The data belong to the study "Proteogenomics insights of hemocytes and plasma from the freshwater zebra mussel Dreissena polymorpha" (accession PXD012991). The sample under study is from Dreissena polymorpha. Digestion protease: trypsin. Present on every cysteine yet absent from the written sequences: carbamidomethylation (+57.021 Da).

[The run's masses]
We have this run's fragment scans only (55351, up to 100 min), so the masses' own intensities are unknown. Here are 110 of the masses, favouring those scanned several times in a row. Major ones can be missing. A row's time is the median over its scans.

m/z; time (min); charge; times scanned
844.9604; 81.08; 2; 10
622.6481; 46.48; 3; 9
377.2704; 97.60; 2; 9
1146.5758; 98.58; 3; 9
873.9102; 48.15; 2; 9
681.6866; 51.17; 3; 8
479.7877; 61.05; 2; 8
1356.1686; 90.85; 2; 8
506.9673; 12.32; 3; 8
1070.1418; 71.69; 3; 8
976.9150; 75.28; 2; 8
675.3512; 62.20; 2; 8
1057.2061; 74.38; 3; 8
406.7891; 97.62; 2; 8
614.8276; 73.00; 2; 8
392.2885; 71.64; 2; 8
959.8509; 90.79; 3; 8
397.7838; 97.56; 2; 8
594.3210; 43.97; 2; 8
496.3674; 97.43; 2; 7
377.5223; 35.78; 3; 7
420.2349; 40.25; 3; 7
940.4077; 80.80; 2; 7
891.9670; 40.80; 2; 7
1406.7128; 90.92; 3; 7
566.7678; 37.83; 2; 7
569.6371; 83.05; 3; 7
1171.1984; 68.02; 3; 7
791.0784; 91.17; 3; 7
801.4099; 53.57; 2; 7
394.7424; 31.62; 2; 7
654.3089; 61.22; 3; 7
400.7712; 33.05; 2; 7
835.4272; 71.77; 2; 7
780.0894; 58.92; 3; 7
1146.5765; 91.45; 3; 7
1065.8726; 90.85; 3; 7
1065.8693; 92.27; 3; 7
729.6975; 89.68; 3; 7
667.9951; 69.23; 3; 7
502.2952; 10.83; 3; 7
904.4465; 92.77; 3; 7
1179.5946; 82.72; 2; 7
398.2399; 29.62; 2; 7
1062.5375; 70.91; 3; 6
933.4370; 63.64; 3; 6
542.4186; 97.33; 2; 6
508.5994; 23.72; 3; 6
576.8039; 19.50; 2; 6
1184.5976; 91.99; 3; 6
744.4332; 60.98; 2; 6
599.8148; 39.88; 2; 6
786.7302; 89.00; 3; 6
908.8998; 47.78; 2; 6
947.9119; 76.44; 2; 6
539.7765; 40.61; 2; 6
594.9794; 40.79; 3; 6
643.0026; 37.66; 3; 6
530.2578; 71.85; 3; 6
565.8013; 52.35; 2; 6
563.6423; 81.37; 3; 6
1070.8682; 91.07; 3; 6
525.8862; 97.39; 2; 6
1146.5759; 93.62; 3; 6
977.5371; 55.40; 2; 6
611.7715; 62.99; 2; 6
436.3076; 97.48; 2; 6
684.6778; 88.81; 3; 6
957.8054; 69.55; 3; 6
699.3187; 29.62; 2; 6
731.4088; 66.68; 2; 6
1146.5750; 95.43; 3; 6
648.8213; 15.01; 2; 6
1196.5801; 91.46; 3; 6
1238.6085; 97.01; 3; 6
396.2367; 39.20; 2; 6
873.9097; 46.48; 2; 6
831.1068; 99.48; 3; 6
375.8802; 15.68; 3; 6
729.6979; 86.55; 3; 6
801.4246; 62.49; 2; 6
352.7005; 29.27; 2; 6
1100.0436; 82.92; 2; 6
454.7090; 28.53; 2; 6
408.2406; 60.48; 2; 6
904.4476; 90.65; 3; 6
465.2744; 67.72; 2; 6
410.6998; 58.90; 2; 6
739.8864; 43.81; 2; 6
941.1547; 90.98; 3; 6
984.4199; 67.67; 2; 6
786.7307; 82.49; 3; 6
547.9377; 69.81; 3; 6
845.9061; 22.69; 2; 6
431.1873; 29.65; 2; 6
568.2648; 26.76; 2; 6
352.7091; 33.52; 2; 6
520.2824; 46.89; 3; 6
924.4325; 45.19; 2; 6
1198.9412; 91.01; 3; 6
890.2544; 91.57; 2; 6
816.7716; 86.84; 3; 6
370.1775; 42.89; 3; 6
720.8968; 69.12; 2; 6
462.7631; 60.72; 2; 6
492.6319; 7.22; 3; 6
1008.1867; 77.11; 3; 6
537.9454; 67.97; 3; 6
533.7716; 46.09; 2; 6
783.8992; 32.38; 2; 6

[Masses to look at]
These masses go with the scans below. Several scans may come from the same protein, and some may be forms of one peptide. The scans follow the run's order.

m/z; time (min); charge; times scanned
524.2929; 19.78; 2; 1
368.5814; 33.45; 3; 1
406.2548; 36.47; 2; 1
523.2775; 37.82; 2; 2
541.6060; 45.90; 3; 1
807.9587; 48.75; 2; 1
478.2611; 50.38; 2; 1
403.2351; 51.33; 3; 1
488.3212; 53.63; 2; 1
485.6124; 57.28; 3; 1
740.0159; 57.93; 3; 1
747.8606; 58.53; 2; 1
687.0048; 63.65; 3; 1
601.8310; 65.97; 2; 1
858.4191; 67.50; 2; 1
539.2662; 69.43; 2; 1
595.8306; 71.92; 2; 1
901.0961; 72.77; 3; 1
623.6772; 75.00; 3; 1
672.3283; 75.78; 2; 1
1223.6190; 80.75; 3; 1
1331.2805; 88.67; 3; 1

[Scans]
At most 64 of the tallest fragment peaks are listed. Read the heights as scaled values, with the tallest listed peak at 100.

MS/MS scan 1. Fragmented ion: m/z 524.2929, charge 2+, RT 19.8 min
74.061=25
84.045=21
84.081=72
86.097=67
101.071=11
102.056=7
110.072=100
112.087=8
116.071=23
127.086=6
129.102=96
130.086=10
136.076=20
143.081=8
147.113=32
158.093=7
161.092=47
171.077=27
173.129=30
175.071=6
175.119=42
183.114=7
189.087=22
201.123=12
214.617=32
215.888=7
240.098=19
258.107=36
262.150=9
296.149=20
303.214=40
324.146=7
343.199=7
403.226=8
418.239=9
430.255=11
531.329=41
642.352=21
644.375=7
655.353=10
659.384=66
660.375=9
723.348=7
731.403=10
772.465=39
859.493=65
Assignment: TSSLQLDRK
Assignment confidence: 0.99
From: Sema domain-containing protein (DPMN_000298, A0A9D4MFJ9)
Annotated peaks: 74.061 = a1 | 84.045 = imm(Q-NH3) | 84.081 = imm(K-NH3) | 86.097 = imm(L/I) | 101.071 = imm(Q) | 112.087 = imm(R-NH3) | 129.102 = y1-H2O | 130.086 = y1-NH3 | 147.113 = y1 | 161.092 = a2 | 171.077 = b2-H2O | 173.129 = internal SL-CO | 175.071 = internal SS | 183.114 = internal SL-H2O | 189.087 = b2 | 201.123 = internal SL | 258.107 = b3-H2O | 303.214 = y2 | 418.239 = y3 | 430.255 = y7(2+) | 531.329 = y4 | 642.352 = y5-NH3 | 659.384 = y5 | 772.465 = y6 | 859.493 = y7

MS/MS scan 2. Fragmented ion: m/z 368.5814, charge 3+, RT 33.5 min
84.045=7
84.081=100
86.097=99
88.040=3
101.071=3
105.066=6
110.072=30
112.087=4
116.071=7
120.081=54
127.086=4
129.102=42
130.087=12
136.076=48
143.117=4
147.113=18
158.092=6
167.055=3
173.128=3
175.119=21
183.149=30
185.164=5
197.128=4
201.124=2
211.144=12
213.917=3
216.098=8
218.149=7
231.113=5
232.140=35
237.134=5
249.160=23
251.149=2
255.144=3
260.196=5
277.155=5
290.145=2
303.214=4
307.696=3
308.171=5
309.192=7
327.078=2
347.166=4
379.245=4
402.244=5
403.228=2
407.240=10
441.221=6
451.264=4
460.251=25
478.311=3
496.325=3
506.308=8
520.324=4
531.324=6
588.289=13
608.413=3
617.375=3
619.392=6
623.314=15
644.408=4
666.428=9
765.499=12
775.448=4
Assignment: KPIVGLHVLK
Assignment confidence: 0.99
From: C2 domain-containing protein (DPMN_167855, A0A9D4EZK8)
Annotated peaks: 84.081 = imm(K-NH3) | 86.097 = imm(L/I) | 105.066 = b2-NH3(2+) | 110.072 = imm(H) | 129.102 = y1-H2O | 130.087 = y1-NH3 | 147.113 = y1 | 211.144 = b4-NH3(2+) | 260.196 = y2 | 308.171 = internal GLH | 407.240 = internal VGLH | 478.311 = y4-H2O | 496.325 = y4 | 608.413 = b6 | 617.375 = internal PIVGLH | 666.428 = y6 | 765.499 = y7

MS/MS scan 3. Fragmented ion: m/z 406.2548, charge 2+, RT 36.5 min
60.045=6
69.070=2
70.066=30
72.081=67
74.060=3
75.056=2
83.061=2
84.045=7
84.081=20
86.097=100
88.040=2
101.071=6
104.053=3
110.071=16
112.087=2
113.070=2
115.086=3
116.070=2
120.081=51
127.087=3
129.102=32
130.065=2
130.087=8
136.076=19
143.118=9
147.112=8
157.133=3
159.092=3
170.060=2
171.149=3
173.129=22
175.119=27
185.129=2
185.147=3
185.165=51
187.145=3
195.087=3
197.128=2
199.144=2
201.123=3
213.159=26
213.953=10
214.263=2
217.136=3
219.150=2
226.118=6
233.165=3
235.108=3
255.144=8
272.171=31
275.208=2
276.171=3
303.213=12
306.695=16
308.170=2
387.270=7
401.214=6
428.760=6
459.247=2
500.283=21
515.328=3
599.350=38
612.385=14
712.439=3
Assignment: VLVVEPR
Assignment confidence: 0.99
From: Sema domain-containing protein (DPMN_000298, A0A9D4MFJ9)
Annotated peaks: 70.066 = imm(P) | 72.081 = imm(V) | 84.045 = imm(E-H2O) | 86.097 = imm(L/I) | 112.087 = imm(R-NH3) | 171.149 = internal VV-CO | 175.119 = y1 | 185.165 = a2 | 199.144 = internal VV | 213.159 = b2 | 255.144 = y2-NH3 | 272.171 = y2 | 401.214 = y3 | 500.283 = y4 | 599.350 = y5 | 712.439 = y6

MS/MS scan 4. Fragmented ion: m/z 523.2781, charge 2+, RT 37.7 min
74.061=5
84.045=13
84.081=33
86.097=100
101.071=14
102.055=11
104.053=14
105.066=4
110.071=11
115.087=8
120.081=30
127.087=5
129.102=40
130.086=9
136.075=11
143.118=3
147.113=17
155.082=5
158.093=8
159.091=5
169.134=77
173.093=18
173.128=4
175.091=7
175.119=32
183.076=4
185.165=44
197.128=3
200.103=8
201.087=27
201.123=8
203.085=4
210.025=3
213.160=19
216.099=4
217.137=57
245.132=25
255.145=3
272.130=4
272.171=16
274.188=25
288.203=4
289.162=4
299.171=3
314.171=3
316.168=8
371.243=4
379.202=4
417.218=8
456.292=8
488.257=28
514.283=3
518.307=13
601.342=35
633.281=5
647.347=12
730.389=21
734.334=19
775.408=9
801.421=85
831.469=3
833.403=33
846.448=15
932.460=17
Assignment: LVVTEDDVR
Assignment confidence: 0.99
From: Selenide, water dikinase (DPMN_121294, A0A9D4GMZ0)
Annotated peaks: 74.061 = imm(T) | 84.045 = imm(E-H2O) | 86.097 = imm(L/I) | 102.055 = imm(E) | 158.093 = y1-NH3 | 175.119 = y1 | 185.165 = a2 | 213.160 = b2 | 274.188 = y2 | 514.283 = precursor-H2O(2+) | 633.281 = y5 | 734.334 = y6 | 833.403 = y7 | 932.460 = y8

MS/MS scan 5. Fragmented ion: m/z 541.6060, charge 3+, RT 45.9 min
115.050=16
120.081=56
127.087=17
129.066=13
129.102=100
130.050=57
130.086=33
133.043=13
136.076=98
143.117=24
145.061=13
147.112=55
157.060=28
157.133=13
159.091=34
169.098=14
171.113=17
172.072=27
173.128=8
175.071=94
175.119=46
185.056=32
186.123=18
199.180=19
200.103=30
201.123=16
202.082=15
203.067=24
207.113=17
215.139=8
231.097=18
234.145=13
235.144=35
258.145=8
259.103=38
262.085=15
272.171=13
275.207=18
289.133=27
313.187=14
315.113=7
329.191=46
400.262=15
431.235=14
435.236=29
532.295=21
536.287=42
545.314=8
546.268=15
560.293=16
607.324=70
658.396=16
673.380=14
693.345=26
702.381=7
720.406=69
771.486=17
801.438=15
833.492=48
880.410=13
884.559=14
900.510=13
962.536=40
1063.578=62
Assignment: DSSGNVTEILATCKK
Assignment confidence: 0.99
From: Probable glutamine--tRNA ligase (DPMN_121065, A0A9D4GSU7)
Annotated peaks: 129.102 = y1-H2O | 130.086 = y1-NH3 | 133.043 = imm(C(cam)) | 147.112 = y1 | 175.071 = a2 | 185.056 = b2-H2O | 203.067 = b2 | 259.103 = internal SGN | 275.207 = y2 | 435.236 = y3 | 532.295 = y9(2+) | 536.287 = y4 | 607.324 = y5 | 720.406 = y6 | 833.492 = y7 | 962.536 = y8 | 1063.578 = y9

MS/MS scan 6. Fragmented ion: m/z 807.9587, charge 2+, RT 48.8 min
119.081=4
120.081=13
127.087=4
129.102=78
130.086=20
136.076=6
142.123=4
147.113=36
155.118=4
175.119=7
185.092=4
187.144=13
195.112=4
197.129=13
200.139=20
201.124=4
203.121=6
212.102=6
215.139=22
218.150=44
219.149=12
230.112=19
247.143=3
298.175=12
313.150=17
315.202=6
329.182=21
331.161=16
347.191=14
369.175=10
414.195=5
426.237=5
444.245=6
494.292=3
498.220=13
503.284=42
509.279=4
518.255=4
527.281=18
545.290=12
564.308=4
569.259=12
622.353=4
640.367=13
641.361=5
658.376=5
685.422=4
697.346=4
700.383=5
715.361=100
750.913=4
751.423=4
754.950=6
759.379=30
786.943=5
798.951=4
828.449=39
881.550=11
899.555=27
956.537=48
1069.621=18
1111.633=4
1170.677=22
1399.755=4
Assignment: not identified

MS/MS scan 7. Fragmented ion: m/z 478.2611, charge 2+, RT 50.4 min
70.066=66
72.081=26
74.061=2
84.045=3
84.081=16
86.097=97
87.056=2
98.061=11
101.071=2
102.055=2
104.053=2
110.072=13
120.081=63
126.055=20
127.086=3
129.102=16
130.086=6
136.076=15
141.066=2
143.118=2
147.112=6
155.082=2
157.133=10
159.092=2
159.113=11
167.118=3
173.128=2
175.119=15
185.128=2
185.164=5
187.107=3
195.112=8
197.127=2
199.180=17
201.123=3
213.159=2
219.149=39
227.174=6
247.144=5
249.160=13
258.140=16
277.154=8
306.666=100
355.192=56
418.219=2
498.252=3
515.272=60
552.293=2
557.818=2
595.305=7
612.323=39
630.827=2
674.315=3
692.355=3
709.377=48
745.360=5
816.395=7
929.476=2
Assignment: FVPPPGWR
Assignment confidence: 0.98
From: C2 domain-containing protein (DPMN_167855, A0A9D4EZK8)
Annotated peaks: 70.066 = imm(P) | 72.081 = imm(V) | 120.081 = imm(F) | 127.086 = internal PG-CO | 155.082 = internal PG | 159.092 = imm(W) | 167.118 = internal PP-CO | 175.119 = y1 | 195.112 = internal PP | 197.127 = internal VP | 219.149 = a2 | 247.144 = b2 | 258.140 = y4(2+) | 306.666 = y5(2+) | 355.192 = y6(2+) | 418.219 = y3 | 515.272 = y4 | 612.323 = y5 | 692.355 = y6-NH3 | 709.377 = y6

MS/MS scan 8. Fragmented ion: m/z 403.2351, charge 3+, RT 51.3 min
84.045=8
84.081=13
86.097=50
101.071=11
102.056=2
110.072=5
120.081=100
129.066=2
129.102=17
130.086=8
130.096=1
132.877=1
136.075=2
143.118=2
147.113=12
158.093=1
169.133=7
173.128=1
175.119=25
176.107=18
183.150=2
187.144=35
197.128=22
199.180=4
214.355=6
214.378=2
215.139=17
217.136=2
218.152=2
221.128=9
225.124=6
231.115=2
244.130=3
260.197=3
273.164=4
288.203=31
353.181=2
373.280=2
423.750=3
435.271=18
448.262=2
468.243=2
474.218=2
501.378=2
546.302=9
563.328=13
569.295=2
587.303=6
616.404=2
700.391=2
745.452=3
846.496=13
Assignment: FTLTEDKLLK
Assignment confidence: 0.99
From: Sema domain-containing protein (DPMN_000298, A0A9D4MFJ9)
Annotated peaks: 84.045 = imm(E-H2O) | 84.081 = imm(K-NH3) | 86.097 = imm(L/I) | 102.056 = imm(E) | 120.081 = imm(F) | 129.102 = y1-H2O | 130.086 = y1-NH3 | 147.113 = y1 | 187.144 = y3(2+) | 197.128 = internal TL-H2O | 215.139 = internal TL | 221.128 = a2 | 231.115 = b2-H2O | 244.130 = internal DK | 260.197 = y2 | 373.280 = y3 | 423.750 = y7(2+) | 474.218 = internal TEDK | 501.378 = y4 | 616.404 = y5 | 745.452 = y6 | 846.496 = y7

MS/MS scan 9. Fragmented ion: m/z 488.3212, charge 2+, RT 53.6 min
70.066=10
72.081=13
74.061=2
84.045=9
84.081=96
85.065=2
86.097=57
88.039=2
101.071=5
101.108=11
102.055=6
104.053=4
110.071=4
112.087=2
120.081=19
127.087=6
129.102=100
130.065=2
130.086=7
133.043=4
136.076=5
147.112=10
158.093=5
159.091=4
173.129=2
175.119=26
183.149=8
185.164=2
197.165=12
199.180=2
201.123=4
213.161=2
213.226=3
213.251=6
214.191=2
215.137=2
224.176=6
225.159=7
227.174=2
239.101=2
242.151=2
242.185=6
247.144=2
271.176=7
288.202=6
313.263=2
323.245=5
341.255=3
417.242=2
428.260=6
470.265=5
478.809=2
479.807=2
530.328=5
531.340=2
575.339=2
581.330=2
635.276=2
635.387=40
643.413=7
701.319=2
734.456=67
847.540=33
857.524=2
Assignment: KLVFSIIR
Assignment confidence: 0.85
From: SGTA homodimerisation domain-containing protein (DPMN_081210, A0A9D3Y5L1)
Annotated peaks: 72.081 = imm(V) | 84.081 = imm(K-NH3) | 86.097 = imm(L/I) | 101.108 = a1 | 112.087 = imm(R-NH3) | 120.081 = imm(F) | 158.093 = y1-NH3 | 173.129 = internal SI-CO | 175.119 = y1 | 185.164 = internal LV-CO | 199.180 = internal II-CO | 201.123 = internal SI | 213.161 = internal LV | 214.191 = a2 | 224.176 = b2-H2O | 225.159 = b2-NH3 | 227.174 = internal II | 242.185 = b2 | 247.144 = internal VF | 271.176 = y2-NH3 | 288.202 = y2 | 313.263 = a3 | 323.245 = b3-H2O | 341.255 = b3 | 479.807 = precursor-NH3(2+) | 635.387 = y5 | 734.456 = y6 | 847.540 = y7

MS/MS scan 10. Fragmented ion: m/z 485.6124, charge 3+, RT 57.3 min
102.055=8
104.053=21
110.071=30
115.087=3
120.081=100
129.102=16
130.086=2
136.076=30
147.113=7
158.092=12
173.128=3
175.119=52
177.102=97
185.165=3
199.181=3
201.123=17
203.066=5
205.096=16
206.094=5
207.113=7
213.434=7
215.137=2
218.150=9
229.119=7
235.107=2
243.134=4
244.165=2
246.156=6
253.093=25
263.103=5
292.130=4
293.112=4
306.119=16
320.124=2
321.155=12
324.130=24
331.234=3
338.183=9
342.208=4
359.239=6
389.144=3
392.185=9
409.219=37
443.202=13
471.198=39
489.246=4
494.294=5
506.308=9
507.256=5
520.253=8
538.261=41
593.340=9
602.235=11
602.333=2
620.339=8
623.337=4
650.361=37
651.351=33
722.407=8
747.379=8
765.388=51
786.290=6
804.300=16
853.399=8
Assignment: KYQSIIVEYIAK
Assignment confidence: 0.90
From: Probable glutamine--tRNA ligase (DPMN_121065, A0A9D4GSU7)
Annotated peaks: 102.055 = imm(E) | 129.102 = y1-H2O | 130.086 = y1-NH3 | 136.076 = imm(Y) | 147.113 = y1 | 201.123 = y2-NH3 | 218.150 = y2 | 331.234 = y3 | 489.246 = b4-H2O | 494.294 = y4 | 507.256 = b4 | 602.333 = b5-H2O | 620.339 = b5 | 623.337 = y5 | 722.407 = y6
Another precursor seems to contribute: HDAFMSDLEAYR, charge 3, m/z 485.55; its peaks: 175.119 = y1 | 253.093 = b2 | 324.130 = b3 | 338.183 = y2 | 409.219 = y3 | 471.198 = b4 | 538.261 = y4 | 602.235 = b5 | 804.300 = b7 | 853.399 = y7

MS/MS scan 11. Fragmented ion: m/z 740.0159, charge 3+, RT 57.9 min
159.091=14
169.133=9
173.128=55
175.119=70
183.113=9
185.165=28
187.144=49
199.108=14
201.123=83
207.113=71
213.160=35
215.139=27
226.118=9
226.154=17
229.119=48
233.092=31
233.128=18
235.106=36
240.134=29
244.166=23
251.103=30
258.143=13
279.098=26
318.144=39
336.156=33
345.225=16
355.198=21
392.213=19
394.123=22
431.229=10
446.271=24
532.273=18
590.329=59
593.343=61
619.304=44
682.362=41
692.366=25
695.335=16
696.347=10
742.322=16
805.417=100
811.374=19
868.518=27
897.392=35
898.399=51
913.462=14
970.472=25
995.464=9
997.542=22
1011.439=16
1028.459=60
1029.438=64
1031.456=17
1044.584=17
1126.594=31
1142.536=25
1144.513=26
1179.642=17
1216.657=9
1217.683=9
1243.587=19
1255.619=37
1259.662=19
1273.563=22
Assignment: YDDTNPEKEEEKFFTGIR
Assignment confidence: 0.99
From: Probable glutamine--tRNA ligase (DPMN_121065, A0A9D4GSU7)
Annotated peaks: 175.119 = y1 | 251.103 = a2 | 279.098 = b2 | 345.225 = y3 | 355.198 = internal PEK | 394.123 = b3 | 446.271 = y4 | 593.343 = y5 | 619.304 = y10-H2O(2+) | 692.366 = y11(2+) | 742.322 = internal PEKEEE | 805.417 = y13(2+) | 868.518 = y7 | 970.472 = y16(2+) | 997.542 = y8 | 1126.594 = y9 | 1255.619 = y10

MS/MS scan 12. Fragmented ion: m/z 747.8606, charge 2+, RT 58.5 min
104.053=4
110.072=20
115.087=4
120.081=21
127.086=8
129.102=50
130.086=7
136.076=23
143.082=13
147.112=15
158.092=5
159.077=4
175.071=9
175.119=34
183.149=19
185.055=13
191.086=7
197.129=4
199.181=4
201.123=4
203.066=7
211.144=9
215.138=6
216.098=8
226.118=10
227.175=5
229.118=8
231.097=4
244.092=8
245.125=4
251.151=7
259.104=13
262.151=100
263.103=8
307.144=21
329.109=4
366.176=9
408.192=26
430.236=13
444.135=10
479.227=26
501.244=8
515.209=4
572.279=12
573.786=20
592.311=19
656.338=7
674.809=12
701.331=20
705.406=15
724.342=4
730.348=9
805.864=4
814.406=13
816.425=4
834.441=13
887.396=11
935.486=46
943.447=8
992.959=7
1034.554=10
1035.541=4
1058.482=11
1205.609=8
Compared with scan 5, this peptide measures about 128.09 Da lighter. The peaks in common include that scan's b2 and y1. Shifted by that mass: scan 5's y3 to 307.144 (y2 here), y4 to 408.192 (y3 here), y5 to 479.227 (y4 here), y6 to 592.311 (y5 here), y8 to 834.441 (y7 here).
Assignment: DSSGNVTEILATCK
Assignment confidence: 0.99
From: Probable glutamine--tRNA ligase (DPMN_121065, A0A9D4GSU7)
Annotated peaks: 129.102 = y1-H2O | 130.086 = y1-NH3 | 147.112 = y1 | 175.071 = a2 | 185.055 = b2-H2O | 203.066 = b2 | 259.104 = internal SGN | 307.144 = y2 | 329.109 = b4-H2O | 408.192 = y3 | 444.135 = b5-NH3 | 479.227 = y4 | 592.311 = y5 | 816.425 = y7-H2O | 834.441 = y7 | 935.486 = y8 | 1034.554 = y9 | 1205.609 = y11

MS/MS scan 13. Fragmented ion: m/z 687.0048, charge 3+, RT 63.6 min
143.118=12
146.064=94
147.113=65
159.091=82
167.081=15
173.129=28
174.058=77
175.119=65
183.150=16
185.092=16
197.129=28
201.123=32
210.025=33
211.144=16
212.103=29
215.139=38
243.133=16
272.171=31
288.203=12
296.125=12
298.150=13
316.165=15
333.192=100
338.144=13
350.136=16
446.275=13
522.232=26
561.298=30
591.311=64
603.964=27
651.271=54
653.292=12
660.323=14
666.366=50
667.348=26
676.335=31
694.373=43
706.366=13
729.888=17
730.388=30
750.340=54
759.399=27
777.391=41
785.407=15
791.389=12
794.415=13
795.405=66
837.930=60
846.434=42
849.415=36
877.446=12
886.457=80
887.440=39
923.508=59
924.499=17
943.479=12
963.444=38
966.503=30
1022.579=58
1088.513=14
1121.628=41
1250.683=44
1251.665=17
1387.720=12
Assignment: [+42.0106]-MNPSEAHEVVKEGYLWK
Assignment confidence: 0.99
From: non-specific serine/threonine protein kinase (DPMN_097458, A0A9D4LBT6)
Annotated peaks: 146.064 = a1 | 147.113 = y1 | 159.091 = imm(W) | 167.081 = internal PS-H2O | 174.058 = b1 | 185.092 = internal PS | 212.103 = internal NP | 316.165 = y2-NH3 | 333.192 = y2 | 338.144 = internal EAH | 350.136 = internal EGY | 446.275 = y3 | 522.232 = internal PSEAH | 591.311 = y15(3+) | 651.271 = internal PSEAHE | 666.366 = y5 | 694.373 = y11(2+) | 729.888 = y12(2+) | 730.388 = y12(2+)+i | 777.391 = y6-H2O | 785.407 = y13-H2O(2+) | 794.415 = y13(2+) | 795.405 = y6 | 837.930 = y14(2+) | 877.446 = y15-H2O(2+) | 886.457 = y15(2+) | 923.508 = y7 | 943.479 = y16(2+) | 1022.579 = y8 | 1121.628 = y9 | 1250.683 = y10

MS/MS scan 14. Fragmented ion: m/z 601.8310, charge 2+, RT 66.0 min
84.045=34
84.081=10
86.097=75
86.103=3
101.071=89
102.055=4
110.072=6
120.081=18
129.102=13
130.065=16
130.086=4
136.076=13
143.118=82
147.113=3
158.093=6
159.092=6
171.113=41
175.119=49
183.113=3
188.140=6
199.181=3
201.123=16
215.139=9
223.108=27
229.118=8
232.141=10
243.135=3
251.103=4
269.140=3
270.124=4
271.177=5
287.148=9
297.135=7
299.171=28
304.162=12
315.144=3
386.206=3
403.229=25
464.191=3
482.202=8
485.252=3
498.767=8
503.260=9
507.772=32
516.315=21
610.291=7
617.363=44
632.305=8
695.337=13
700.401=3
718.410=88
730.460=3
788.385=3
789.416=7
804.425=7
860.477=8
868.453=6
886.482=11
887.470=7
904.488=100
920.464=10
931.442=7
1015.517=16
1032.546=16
Assignment: GLQWTTIVER
Assignment confidence: 0.99
From: non-specific serine/threonine protein kinase (DPMN_097458, A0A9D4LBT6)
Annotated peaks: 84.045 = imm(E-H2O) | 86.097 = imm(L/I) | 101.071 = imm(Q) | 102.055 = imm(E) | 143.118 = a2 | 158.093 = y1-NH3 | 159.092 = imm(W) | 171.113 = b2 | 175.119 = y1 | 201.123 = internal VE-CO | 215.139 = internal TI | 229.118 = internal VE | 271.177 = a3 | 299.171 = b3 | 304.162 = y2 | 315.144 = internal QW | 386.206 = y3-NH3 | 403.229 = y3 | 485.252 = b4 | 507.772 = y8-H2O(2+) | 516.315 = y4 | 617.363 = y5 | 700.401 = y6-H2O | 718.410 = y6 | 886.482 = y7-H2O | 887.470 = y7-NH3 | 904.488 = y7 | 1015.517 = y8-NH3 | 1032.546 = y8

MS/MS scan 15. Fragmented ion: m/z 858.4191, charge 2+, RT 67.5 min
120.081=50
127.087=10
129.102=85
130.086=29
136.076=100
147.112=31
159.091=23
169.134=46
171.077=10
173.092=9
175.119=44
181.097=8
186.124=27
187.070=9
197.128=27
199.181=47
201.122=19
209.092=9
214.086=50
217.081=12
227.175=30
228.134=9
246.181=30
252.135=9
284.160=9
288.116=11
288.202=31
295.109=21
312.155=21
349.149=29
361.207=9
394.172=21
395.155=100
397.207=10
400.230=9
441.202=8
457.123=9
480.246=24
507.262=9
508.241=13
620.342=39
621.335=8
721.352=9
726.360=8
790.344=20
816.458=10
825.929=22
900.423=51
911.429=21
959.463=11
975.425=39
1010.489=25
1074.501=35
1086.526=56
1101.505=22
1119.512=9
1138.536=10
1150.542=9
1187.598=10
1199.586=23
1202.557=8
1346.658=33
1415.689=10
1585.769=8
Assignment: LLSEAQVNAAM[+15.9949]DYFK
Assignment confidence: 0.90
From: Probable glutamine--tRNA ligase (DPMN_121065, A0A9D4GSU7)
Annotated peaks: 120.081 = imm(F) | 129.102 = y1-H2O | 130.086 = y1-NH3 | 136.076 = imm(Y) | 147.112 = y1 | 199.181 = a2 | 227.175 = b2 | 790.344 = y6 | 911.429 = y8-CH4SO | 975.425 = y8 | 1010.489 = y9-CH4SO | 1074.501 = y9 | 1202.557 = y10

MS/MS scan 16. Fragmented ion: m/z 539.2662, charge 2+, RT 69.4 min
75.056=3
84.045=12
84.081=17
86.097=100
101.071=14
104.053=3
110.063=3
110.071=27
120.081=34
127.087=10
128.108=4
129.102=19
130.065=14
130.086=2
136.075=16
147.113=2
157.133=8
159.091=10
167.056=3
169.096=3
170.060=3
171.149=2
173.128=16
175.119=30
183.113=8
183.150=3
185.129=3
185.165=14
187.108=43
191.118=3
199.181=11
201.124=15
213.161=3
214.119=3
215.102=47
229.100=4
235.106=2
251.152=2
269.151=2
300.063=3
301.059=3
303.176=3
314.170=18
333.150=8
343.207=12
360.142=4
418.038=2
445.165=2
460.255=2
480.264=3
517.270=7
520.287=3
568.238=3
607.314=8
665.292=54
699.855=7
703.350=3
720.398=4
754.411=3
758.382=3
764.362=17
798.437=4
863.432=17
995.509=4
Assignment: DVVVPMMMR
Assignment confidence: 0.98
From: Selenide, water dikinase (DPMN_121294, A0A9D4GMZ0)
Annotated peaks: 104.053 = imm(M) | 175.119 = y1 | 187.108 = a2 | 215.102 = b2 | 314.170 = b3 | 333.150 = y5(2+) | 360.142 = internal PMM | 568.238 = y4 | 665.292 = y5 | 764.362 = y6 | 863.432 = y7

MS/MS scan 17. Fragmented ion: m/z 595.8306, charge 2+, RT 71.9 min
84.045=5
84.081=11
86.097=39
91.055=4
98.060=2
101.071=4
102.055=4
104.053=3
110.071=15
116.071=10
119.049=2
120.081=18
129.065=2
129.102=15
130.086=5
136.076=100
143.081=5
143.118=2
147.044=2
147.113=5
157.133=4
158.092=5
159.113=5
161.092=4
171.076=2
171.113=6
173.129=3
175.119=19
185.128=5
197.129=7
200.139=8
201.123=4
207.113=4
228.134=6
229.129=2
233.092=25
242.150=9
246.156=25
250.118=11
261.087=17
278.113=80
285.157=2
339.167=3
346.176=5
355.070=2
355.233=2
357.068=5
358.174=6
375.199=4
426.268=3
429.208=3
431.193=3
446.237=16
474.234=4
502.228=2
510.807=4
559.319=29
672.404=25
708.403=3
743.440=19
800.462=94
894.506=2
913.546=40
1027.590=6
Assignment: YNIGAILAEAR
Assignment confidence: 0.99
From: Probable glutamine--tRNA ligase (DPMN_121065, A0A9D4GSU7)
Annotated peaks: 84.045 = imm(E-H2O) | 86.097 = imm(L/I) | 101.071 = internal GA-CO | 102.055 = imm(E) | 129.065 = internal GA | 136.076 = imm(Y) | 143.118 = internal IG-CO | 157.133 = internal AI-CO | 158.092 = y1-NH3 | 171.113 = internal IG | 175.119 = y1 | 185.128 = internal AI | 200.139 = internal NI-CO | 228.134 = internal NI | 229.129 = y2-NH3 | 242.150 = internal IGA | 246.156 = y2 | 250.118 = a2 | 261.087 = b2-NH3 | 278.113 = b2 | 285.157 = internal NIG | 355.233 = internal IGAI | 358.174 = y3-NH3 | 375.199 = y3 | 429.208 = y4-NH3 | 431.193 = b4-NH3 | 446.237 = y4 | 502.228 = b5-NH3 | 559.319 = y5 | 672.404 = y6 | 743.440 = y7 | 800.462 = y8 | 913.546 = y9 | 1027.590 = y10

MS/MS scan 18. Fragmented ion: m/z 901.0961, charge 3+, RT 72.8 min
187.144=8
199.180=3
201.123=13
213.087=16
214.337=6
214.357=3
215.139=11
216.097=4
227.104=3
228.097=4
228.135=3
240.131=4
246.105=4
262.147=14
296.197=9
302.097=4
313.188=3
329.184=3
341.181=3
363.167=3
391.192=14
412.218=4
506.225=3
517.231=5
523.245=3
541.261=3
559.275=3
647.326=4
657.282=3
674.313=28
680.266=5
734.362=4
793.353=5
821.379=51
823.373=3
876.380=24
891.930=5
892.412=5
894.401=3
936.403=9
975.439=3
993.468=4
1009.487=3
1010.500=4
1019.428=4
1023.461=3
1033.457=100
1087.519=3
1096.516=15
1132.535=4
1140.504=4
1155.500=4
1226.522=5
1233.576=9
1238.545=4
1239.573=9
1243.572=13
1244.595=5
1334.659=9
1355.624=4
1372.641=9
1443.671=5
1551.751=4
Assignment: VTITNFPGDHSGELTVPDFPADESR
Assignment confidence: 0.90
From: Probable glutamine--tRNA ligase (DPMN_121065, A0A9D4GSU7)
Annotated peaks: 187.144 = internal TI-CO | 201.123 = b2 | 213.087 = internal PD | 215.139 = internal TI | 216.097 = internal TN | 262.147 = y2 | 296.197 = b3-H2O | 329.184 = internal ITN | 363.167 = internal TNF | 391.192 = y3 | 506.225 = y4 | 517.231 = y9(2+) | 657.282 = y6-NH3 | 674.313 = y6 | 821.379 = y7 | 936.403 = y8 | 1033.457 = y9 | 1132.535 = y10 | 1233.576 = y11 | 1355.624 = b13 | 1551.751 = b15-H2O

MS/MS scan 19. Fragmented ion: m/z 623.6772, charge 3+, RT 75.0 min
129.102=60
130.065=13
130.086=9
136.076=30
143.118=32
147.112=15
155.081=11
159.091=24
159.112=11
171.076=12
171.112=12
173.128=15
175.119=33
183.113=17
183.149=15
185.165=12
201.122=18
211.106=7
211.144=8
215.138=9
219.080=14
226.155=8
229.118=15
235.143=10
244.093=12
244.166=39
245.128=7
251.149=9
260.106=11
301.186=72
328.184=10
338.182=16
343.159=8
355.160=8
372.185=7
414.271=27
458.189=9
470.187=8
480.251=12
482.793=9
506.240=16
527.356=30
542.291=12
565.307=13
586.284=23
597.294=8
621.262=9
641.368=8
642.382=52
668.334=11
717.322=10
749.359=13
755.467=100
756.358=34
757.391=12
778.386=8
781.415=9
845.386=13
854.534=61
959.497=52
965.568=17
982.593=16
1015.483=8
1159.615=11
Assignment: AVKNEVDMQVLDLLGPK
Assignment confidence: 0.99
From: Probable glutamine--tRNA ligase (DPMN_121065, A0A9D4GSU7)
Annotated peaks: 129.102 = y1-H2O | 130.086 = y1-NH3 | 143.118 = a2 | 147.112 = y1 | 155.081 = internal GP | 171.112 = b2 | 201.122 = internal EV-CO | 211.106 = internal EV-H2O | 226.155 = y2-H2O | 229.118 = internal EV | 244.093 = internal NE | 244.166 = y2 | 260.106 = internal MQ | 301.186 = y3 | 328.184 = internal VLD | 343.159 = internal NEV | 372.185 = internal KNE | 414.271 = y4 | 458.189 = internal NEVD | 482.793 = y9-H2O(2+) | 527.356 = y5 | 542.291 = b5 | 641.368 = b6 | 642.382 = y6 | 755.467 = y7 | 854.534 = y8 | 965.568 = y9-NH3 | 982.593 = y9 | 1015.483 = b9

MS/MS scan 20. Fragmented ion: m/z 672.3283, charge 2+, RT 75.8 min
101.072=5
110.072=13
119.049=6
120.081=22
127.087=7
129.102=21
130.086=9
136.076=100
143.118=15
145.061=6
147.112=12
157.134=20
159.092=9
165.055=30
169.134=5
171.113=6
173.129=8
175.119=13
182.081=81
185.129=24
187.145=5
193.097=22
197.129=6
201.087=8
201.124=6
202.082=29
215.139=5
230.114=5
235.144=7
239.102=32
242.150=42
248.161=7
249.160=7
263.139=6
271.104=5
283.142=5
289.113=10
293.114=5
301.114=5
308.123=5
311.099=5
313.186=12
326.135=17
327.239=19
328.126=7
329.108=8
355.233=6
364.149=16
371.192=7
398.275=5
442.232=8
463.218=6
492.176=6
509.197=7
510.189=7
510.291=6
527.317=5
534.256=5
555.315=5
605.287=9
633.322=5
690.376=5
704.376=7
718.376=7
Assignment: LAGIAEYVSNSGY
Assignment confidence: 0.99
From: Profilin (DPMN_138957, A0A9D4G4V5)
Annotated peaks: 136.076 = imm(Y) | 143.118 = internal GI-CO | 145.061 = internal SG | 157.134 = a2 | 171.113 = internal GI | 182.081 = y1 | 185.129 = b2 | 201.087 = internal AE | 202.082 = internal SN | 235.144 = internal YV-CO | 239.102 = y2 | 242.150 = b3 | 263.139 = internal YV | 271.104 = internal SNS-H2O | 289.113 = internal SNS | 293.114 = internal EY | 308.123 = y3-H2O | 313.186 = internal AGIA | 326.135 = y3 | 327.239 = a4 | 355.233 = b4 | 364.149 = internal AEY | 371.192 = internal GIAE | 463.218 = internal AEYV | 509.197 = y5-H2O | 527.317 = a6 | 555.315 = b6 | 718.376 = b7

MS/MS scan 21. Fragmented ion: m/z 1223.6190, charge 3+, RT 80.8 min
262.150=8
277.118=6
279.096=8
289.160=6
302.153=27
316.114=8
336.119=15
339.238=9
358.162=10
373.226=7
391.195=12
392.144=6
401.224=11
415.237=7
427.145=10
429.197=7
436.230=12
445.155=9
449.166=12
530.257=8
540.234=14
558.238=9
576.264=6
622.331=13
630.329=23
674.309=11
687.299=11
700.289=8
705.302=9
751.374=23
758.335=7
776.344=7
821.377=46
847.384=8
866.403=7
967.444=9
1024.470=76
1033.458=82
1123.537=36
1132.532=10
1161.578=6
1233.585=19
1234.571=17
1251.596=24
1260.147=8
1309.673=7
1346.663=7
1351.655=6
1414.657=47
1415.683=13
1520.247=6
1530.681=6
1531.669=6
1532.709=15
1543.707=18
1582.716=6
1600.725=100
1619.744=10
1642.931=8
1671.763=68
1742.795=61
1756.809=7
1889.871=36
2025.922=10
Assignment: VMAVLDPLKVTITNFPGDHSGELTVPDFPADESR selected as M+1
Assignment confidence: 0.90
From: Probable glutamine--tRNA ligase (DPMN_121065, A0A9D4GSU7)
Annotated peaks: 262.150 = y2 | 302.153 = b3 | 316.114 = internal ADE | 339.238 = internal PLK | 373.226 = a4 | 391.195 = y3 | 401.224 = b4 | 415.237 = internal MAVL | 674.309 = y6 | 821.377 = y7 | 1033.458 = y9 | 1132.532 = y10 | 1161.578 = b22(2+) | 1233.585 = y11 | 1260.147 = b24-NH3(2+) | 1309.673 = b25-NH3(2+) | 1346.663 = y12 | 1520.247 = y28(2+) | 1532.709 = y14 | 1619.744 = y15 | 1642.931 = b15 | 1756.809 = y16 | 2025.922 = y19

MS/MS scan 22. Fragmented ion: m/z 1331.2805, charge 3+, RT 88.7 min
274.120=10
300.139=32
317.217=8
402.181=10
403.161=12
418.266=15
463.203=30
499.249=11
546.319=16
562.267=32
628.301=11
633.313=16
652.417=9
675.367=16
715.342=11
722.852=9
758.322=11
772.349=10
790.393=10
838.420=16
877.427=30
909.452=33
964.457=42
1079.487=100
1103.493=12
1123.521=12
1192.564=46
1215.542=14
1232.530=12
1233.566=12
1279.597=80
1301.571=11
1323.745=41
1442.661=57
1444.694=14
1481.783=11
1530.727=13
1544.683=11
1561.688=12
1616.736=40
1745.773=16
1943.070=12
Assignment: TSNTLEEEQAESLEVAIQCLESSYSIDSSDEQTVAK selected as M+1
Assignment confidence: 0.90
From: SGTA homodimerisation domain-containing protein (DPMN_081210, A0A9D3Y5L1)
Annotated peaks: 274.120 = internal CL | 317.217 = y3 | 402.181 = internal IQC | 403.161 = internal CLE | 418.266 = y4 | 499.249 = b5-H2O | 546.319 = y5 | 628.301 = b6-H2O | 675.367 = y6 | 758.322 = b7-NH3 | 790.393 = y7 | 877.427 = y8 | 964.457 = y9 | 1079.487 = y10 | 1103.493 = b10 | 1192.564 = y11 | 1232.530 = b11 | 1279.597 = y12 | 1442.661 = y13 | 1561.688 = b14 | 1616.736 = y15 | 1745.773 = y16

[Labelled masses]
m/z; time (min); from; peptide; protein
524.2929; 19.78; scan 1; TSSLQLDRK; Sema domain-containing protein (A0A9D4MFJ9)
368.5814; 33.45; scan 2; KPIVGLHVLK; C2 domain-containing protein (A0A9D4EZK8)
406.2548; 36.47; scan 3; VLVVEPR; Sema domain-containing protein (A0A9D4MFJ9)
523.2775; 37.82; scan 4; LVVTEDDVR; Selenide, water dikinase (A0A9D4GMZ0)
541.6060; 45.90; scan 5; DSSGNVTEILATCKK; Probable glutamine--tRNA ligase (A0A9D4GSU7)
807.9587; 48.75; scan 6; unlabelled; -
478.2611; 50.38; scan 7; FVPPPGWR; C2 domain-containing protein (A0A9D4EZK8)
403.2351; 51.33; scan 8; FTLTEDKLLK; Sema domain-containing protein (A0A9D4MFJ9)
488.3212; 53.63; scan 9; KLVFSIIR; SGTA homodimerisation domain-containing protein (A0A9D3Y5L1)
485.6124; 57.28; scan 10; KYQSIIVEYIAK; Probable glutamine--tRNA ligase (A0A9D4GSU7)
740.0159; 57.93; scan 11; YDDTNPEKEEEKFFTGIR; Probable glutamine--tRNA ligase (A0A9D4GSU7)
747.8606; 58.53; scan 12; DSSGNVTEILATCK; Probable glutamine--tRNA ligase (A0A9D4GSU7)
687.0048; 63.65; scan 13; [+42.0106]-MNPSEAHEVVKEGYLWK; non-specific serine/threonine protein kinase (A0A9D4LBT6)
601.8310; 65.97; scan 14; GLQWTTIVER; non-specific serine/threonine protein kinase (A0A9D4LBT6)
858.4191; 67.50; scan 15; LLSEAQVNAAM[+15.9949]DYFK; Probable glutamine--tRNA ligase (A0A9D4GSU7)
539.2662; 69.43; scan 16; DVVVPMMMR; Selenide, water dikinase (A0A9D4GMZ0)
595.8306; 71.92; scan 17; YNIGAILAEAR; Probable glutamine--tRNA ligase (A0A9D4GSU7)
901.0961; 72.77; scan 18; VTITNFPGDHSGELTVPDFPADESR; Probable glutamine--tRNA ligase (A0A9D4GSU7)
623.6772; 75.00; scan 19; AVKNEVDMQVLDLLGPK; Probable glutamine--tRNA ligase (A0A9D4GSU7)
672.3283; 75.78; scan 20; LAGIAEYVSNSGY; Profilin (A0A9D4G4V5)
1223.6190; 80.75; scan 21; VMAVLDPLKVTITNFPGDHSGELTVPDFPADESR selected as M+1; Probable glutamine--tRNA ligase (A0A9D4GSU7)
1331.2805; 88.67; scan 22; TSNTLEEEQAESLEVAIQCLESSYSIDSSDEQTVAK selected as M+1; SGTA homodimerisation domain-containing protein (A0A9D3Y5L1)

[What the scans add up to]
- Scans 1, 3 and 8: 3 peptides of Sema domain-containing protein (DPMN_000298, A0A9D4MFJ9). These scans cover residues 1147-1153, 1445-1454 and 1838-1846 of its 1857 residues.
- Scans 2 and 7: 2 peptides of C2 domain-containing protein (DPMN_167855, A0A9D4EZK8). These scans cover residues 105-112 and 567-576 of its 623 residues.
- Scans 4 and 16: 2 peptides of Selenide, water dikinase (DPMN_121294, A0A9D4GMZ0). These scans cover residues 71-79 and 159-167 of its 315 residues.
- Scans 5, 10, 11, 12, 15, 17, 18, 19 and 21: 9 peptides of Probable glutamine--tRNA ligase (DPMN_121065, A0A9D4GSU7). These scans cover residues 67-78, 81-95, 144-154, 164-180, 309-326, 575-608 and 660-674 of its 782 residues.
- Scans 9 and 22: 2 peptides of SGTA homodimerisation domain-containing protein (DPMN_081210, A0A9D3Y5L1). These scans cover residues 6-13 and 20-55 of its 323 residues.
- Scans 13 and 14: 2 peptides of non-specific serine/threonine protein kinase (DPMN_097458, A0A9D4LBT6). These scans cover residues 1-17 and 78-87 of its 486 residues.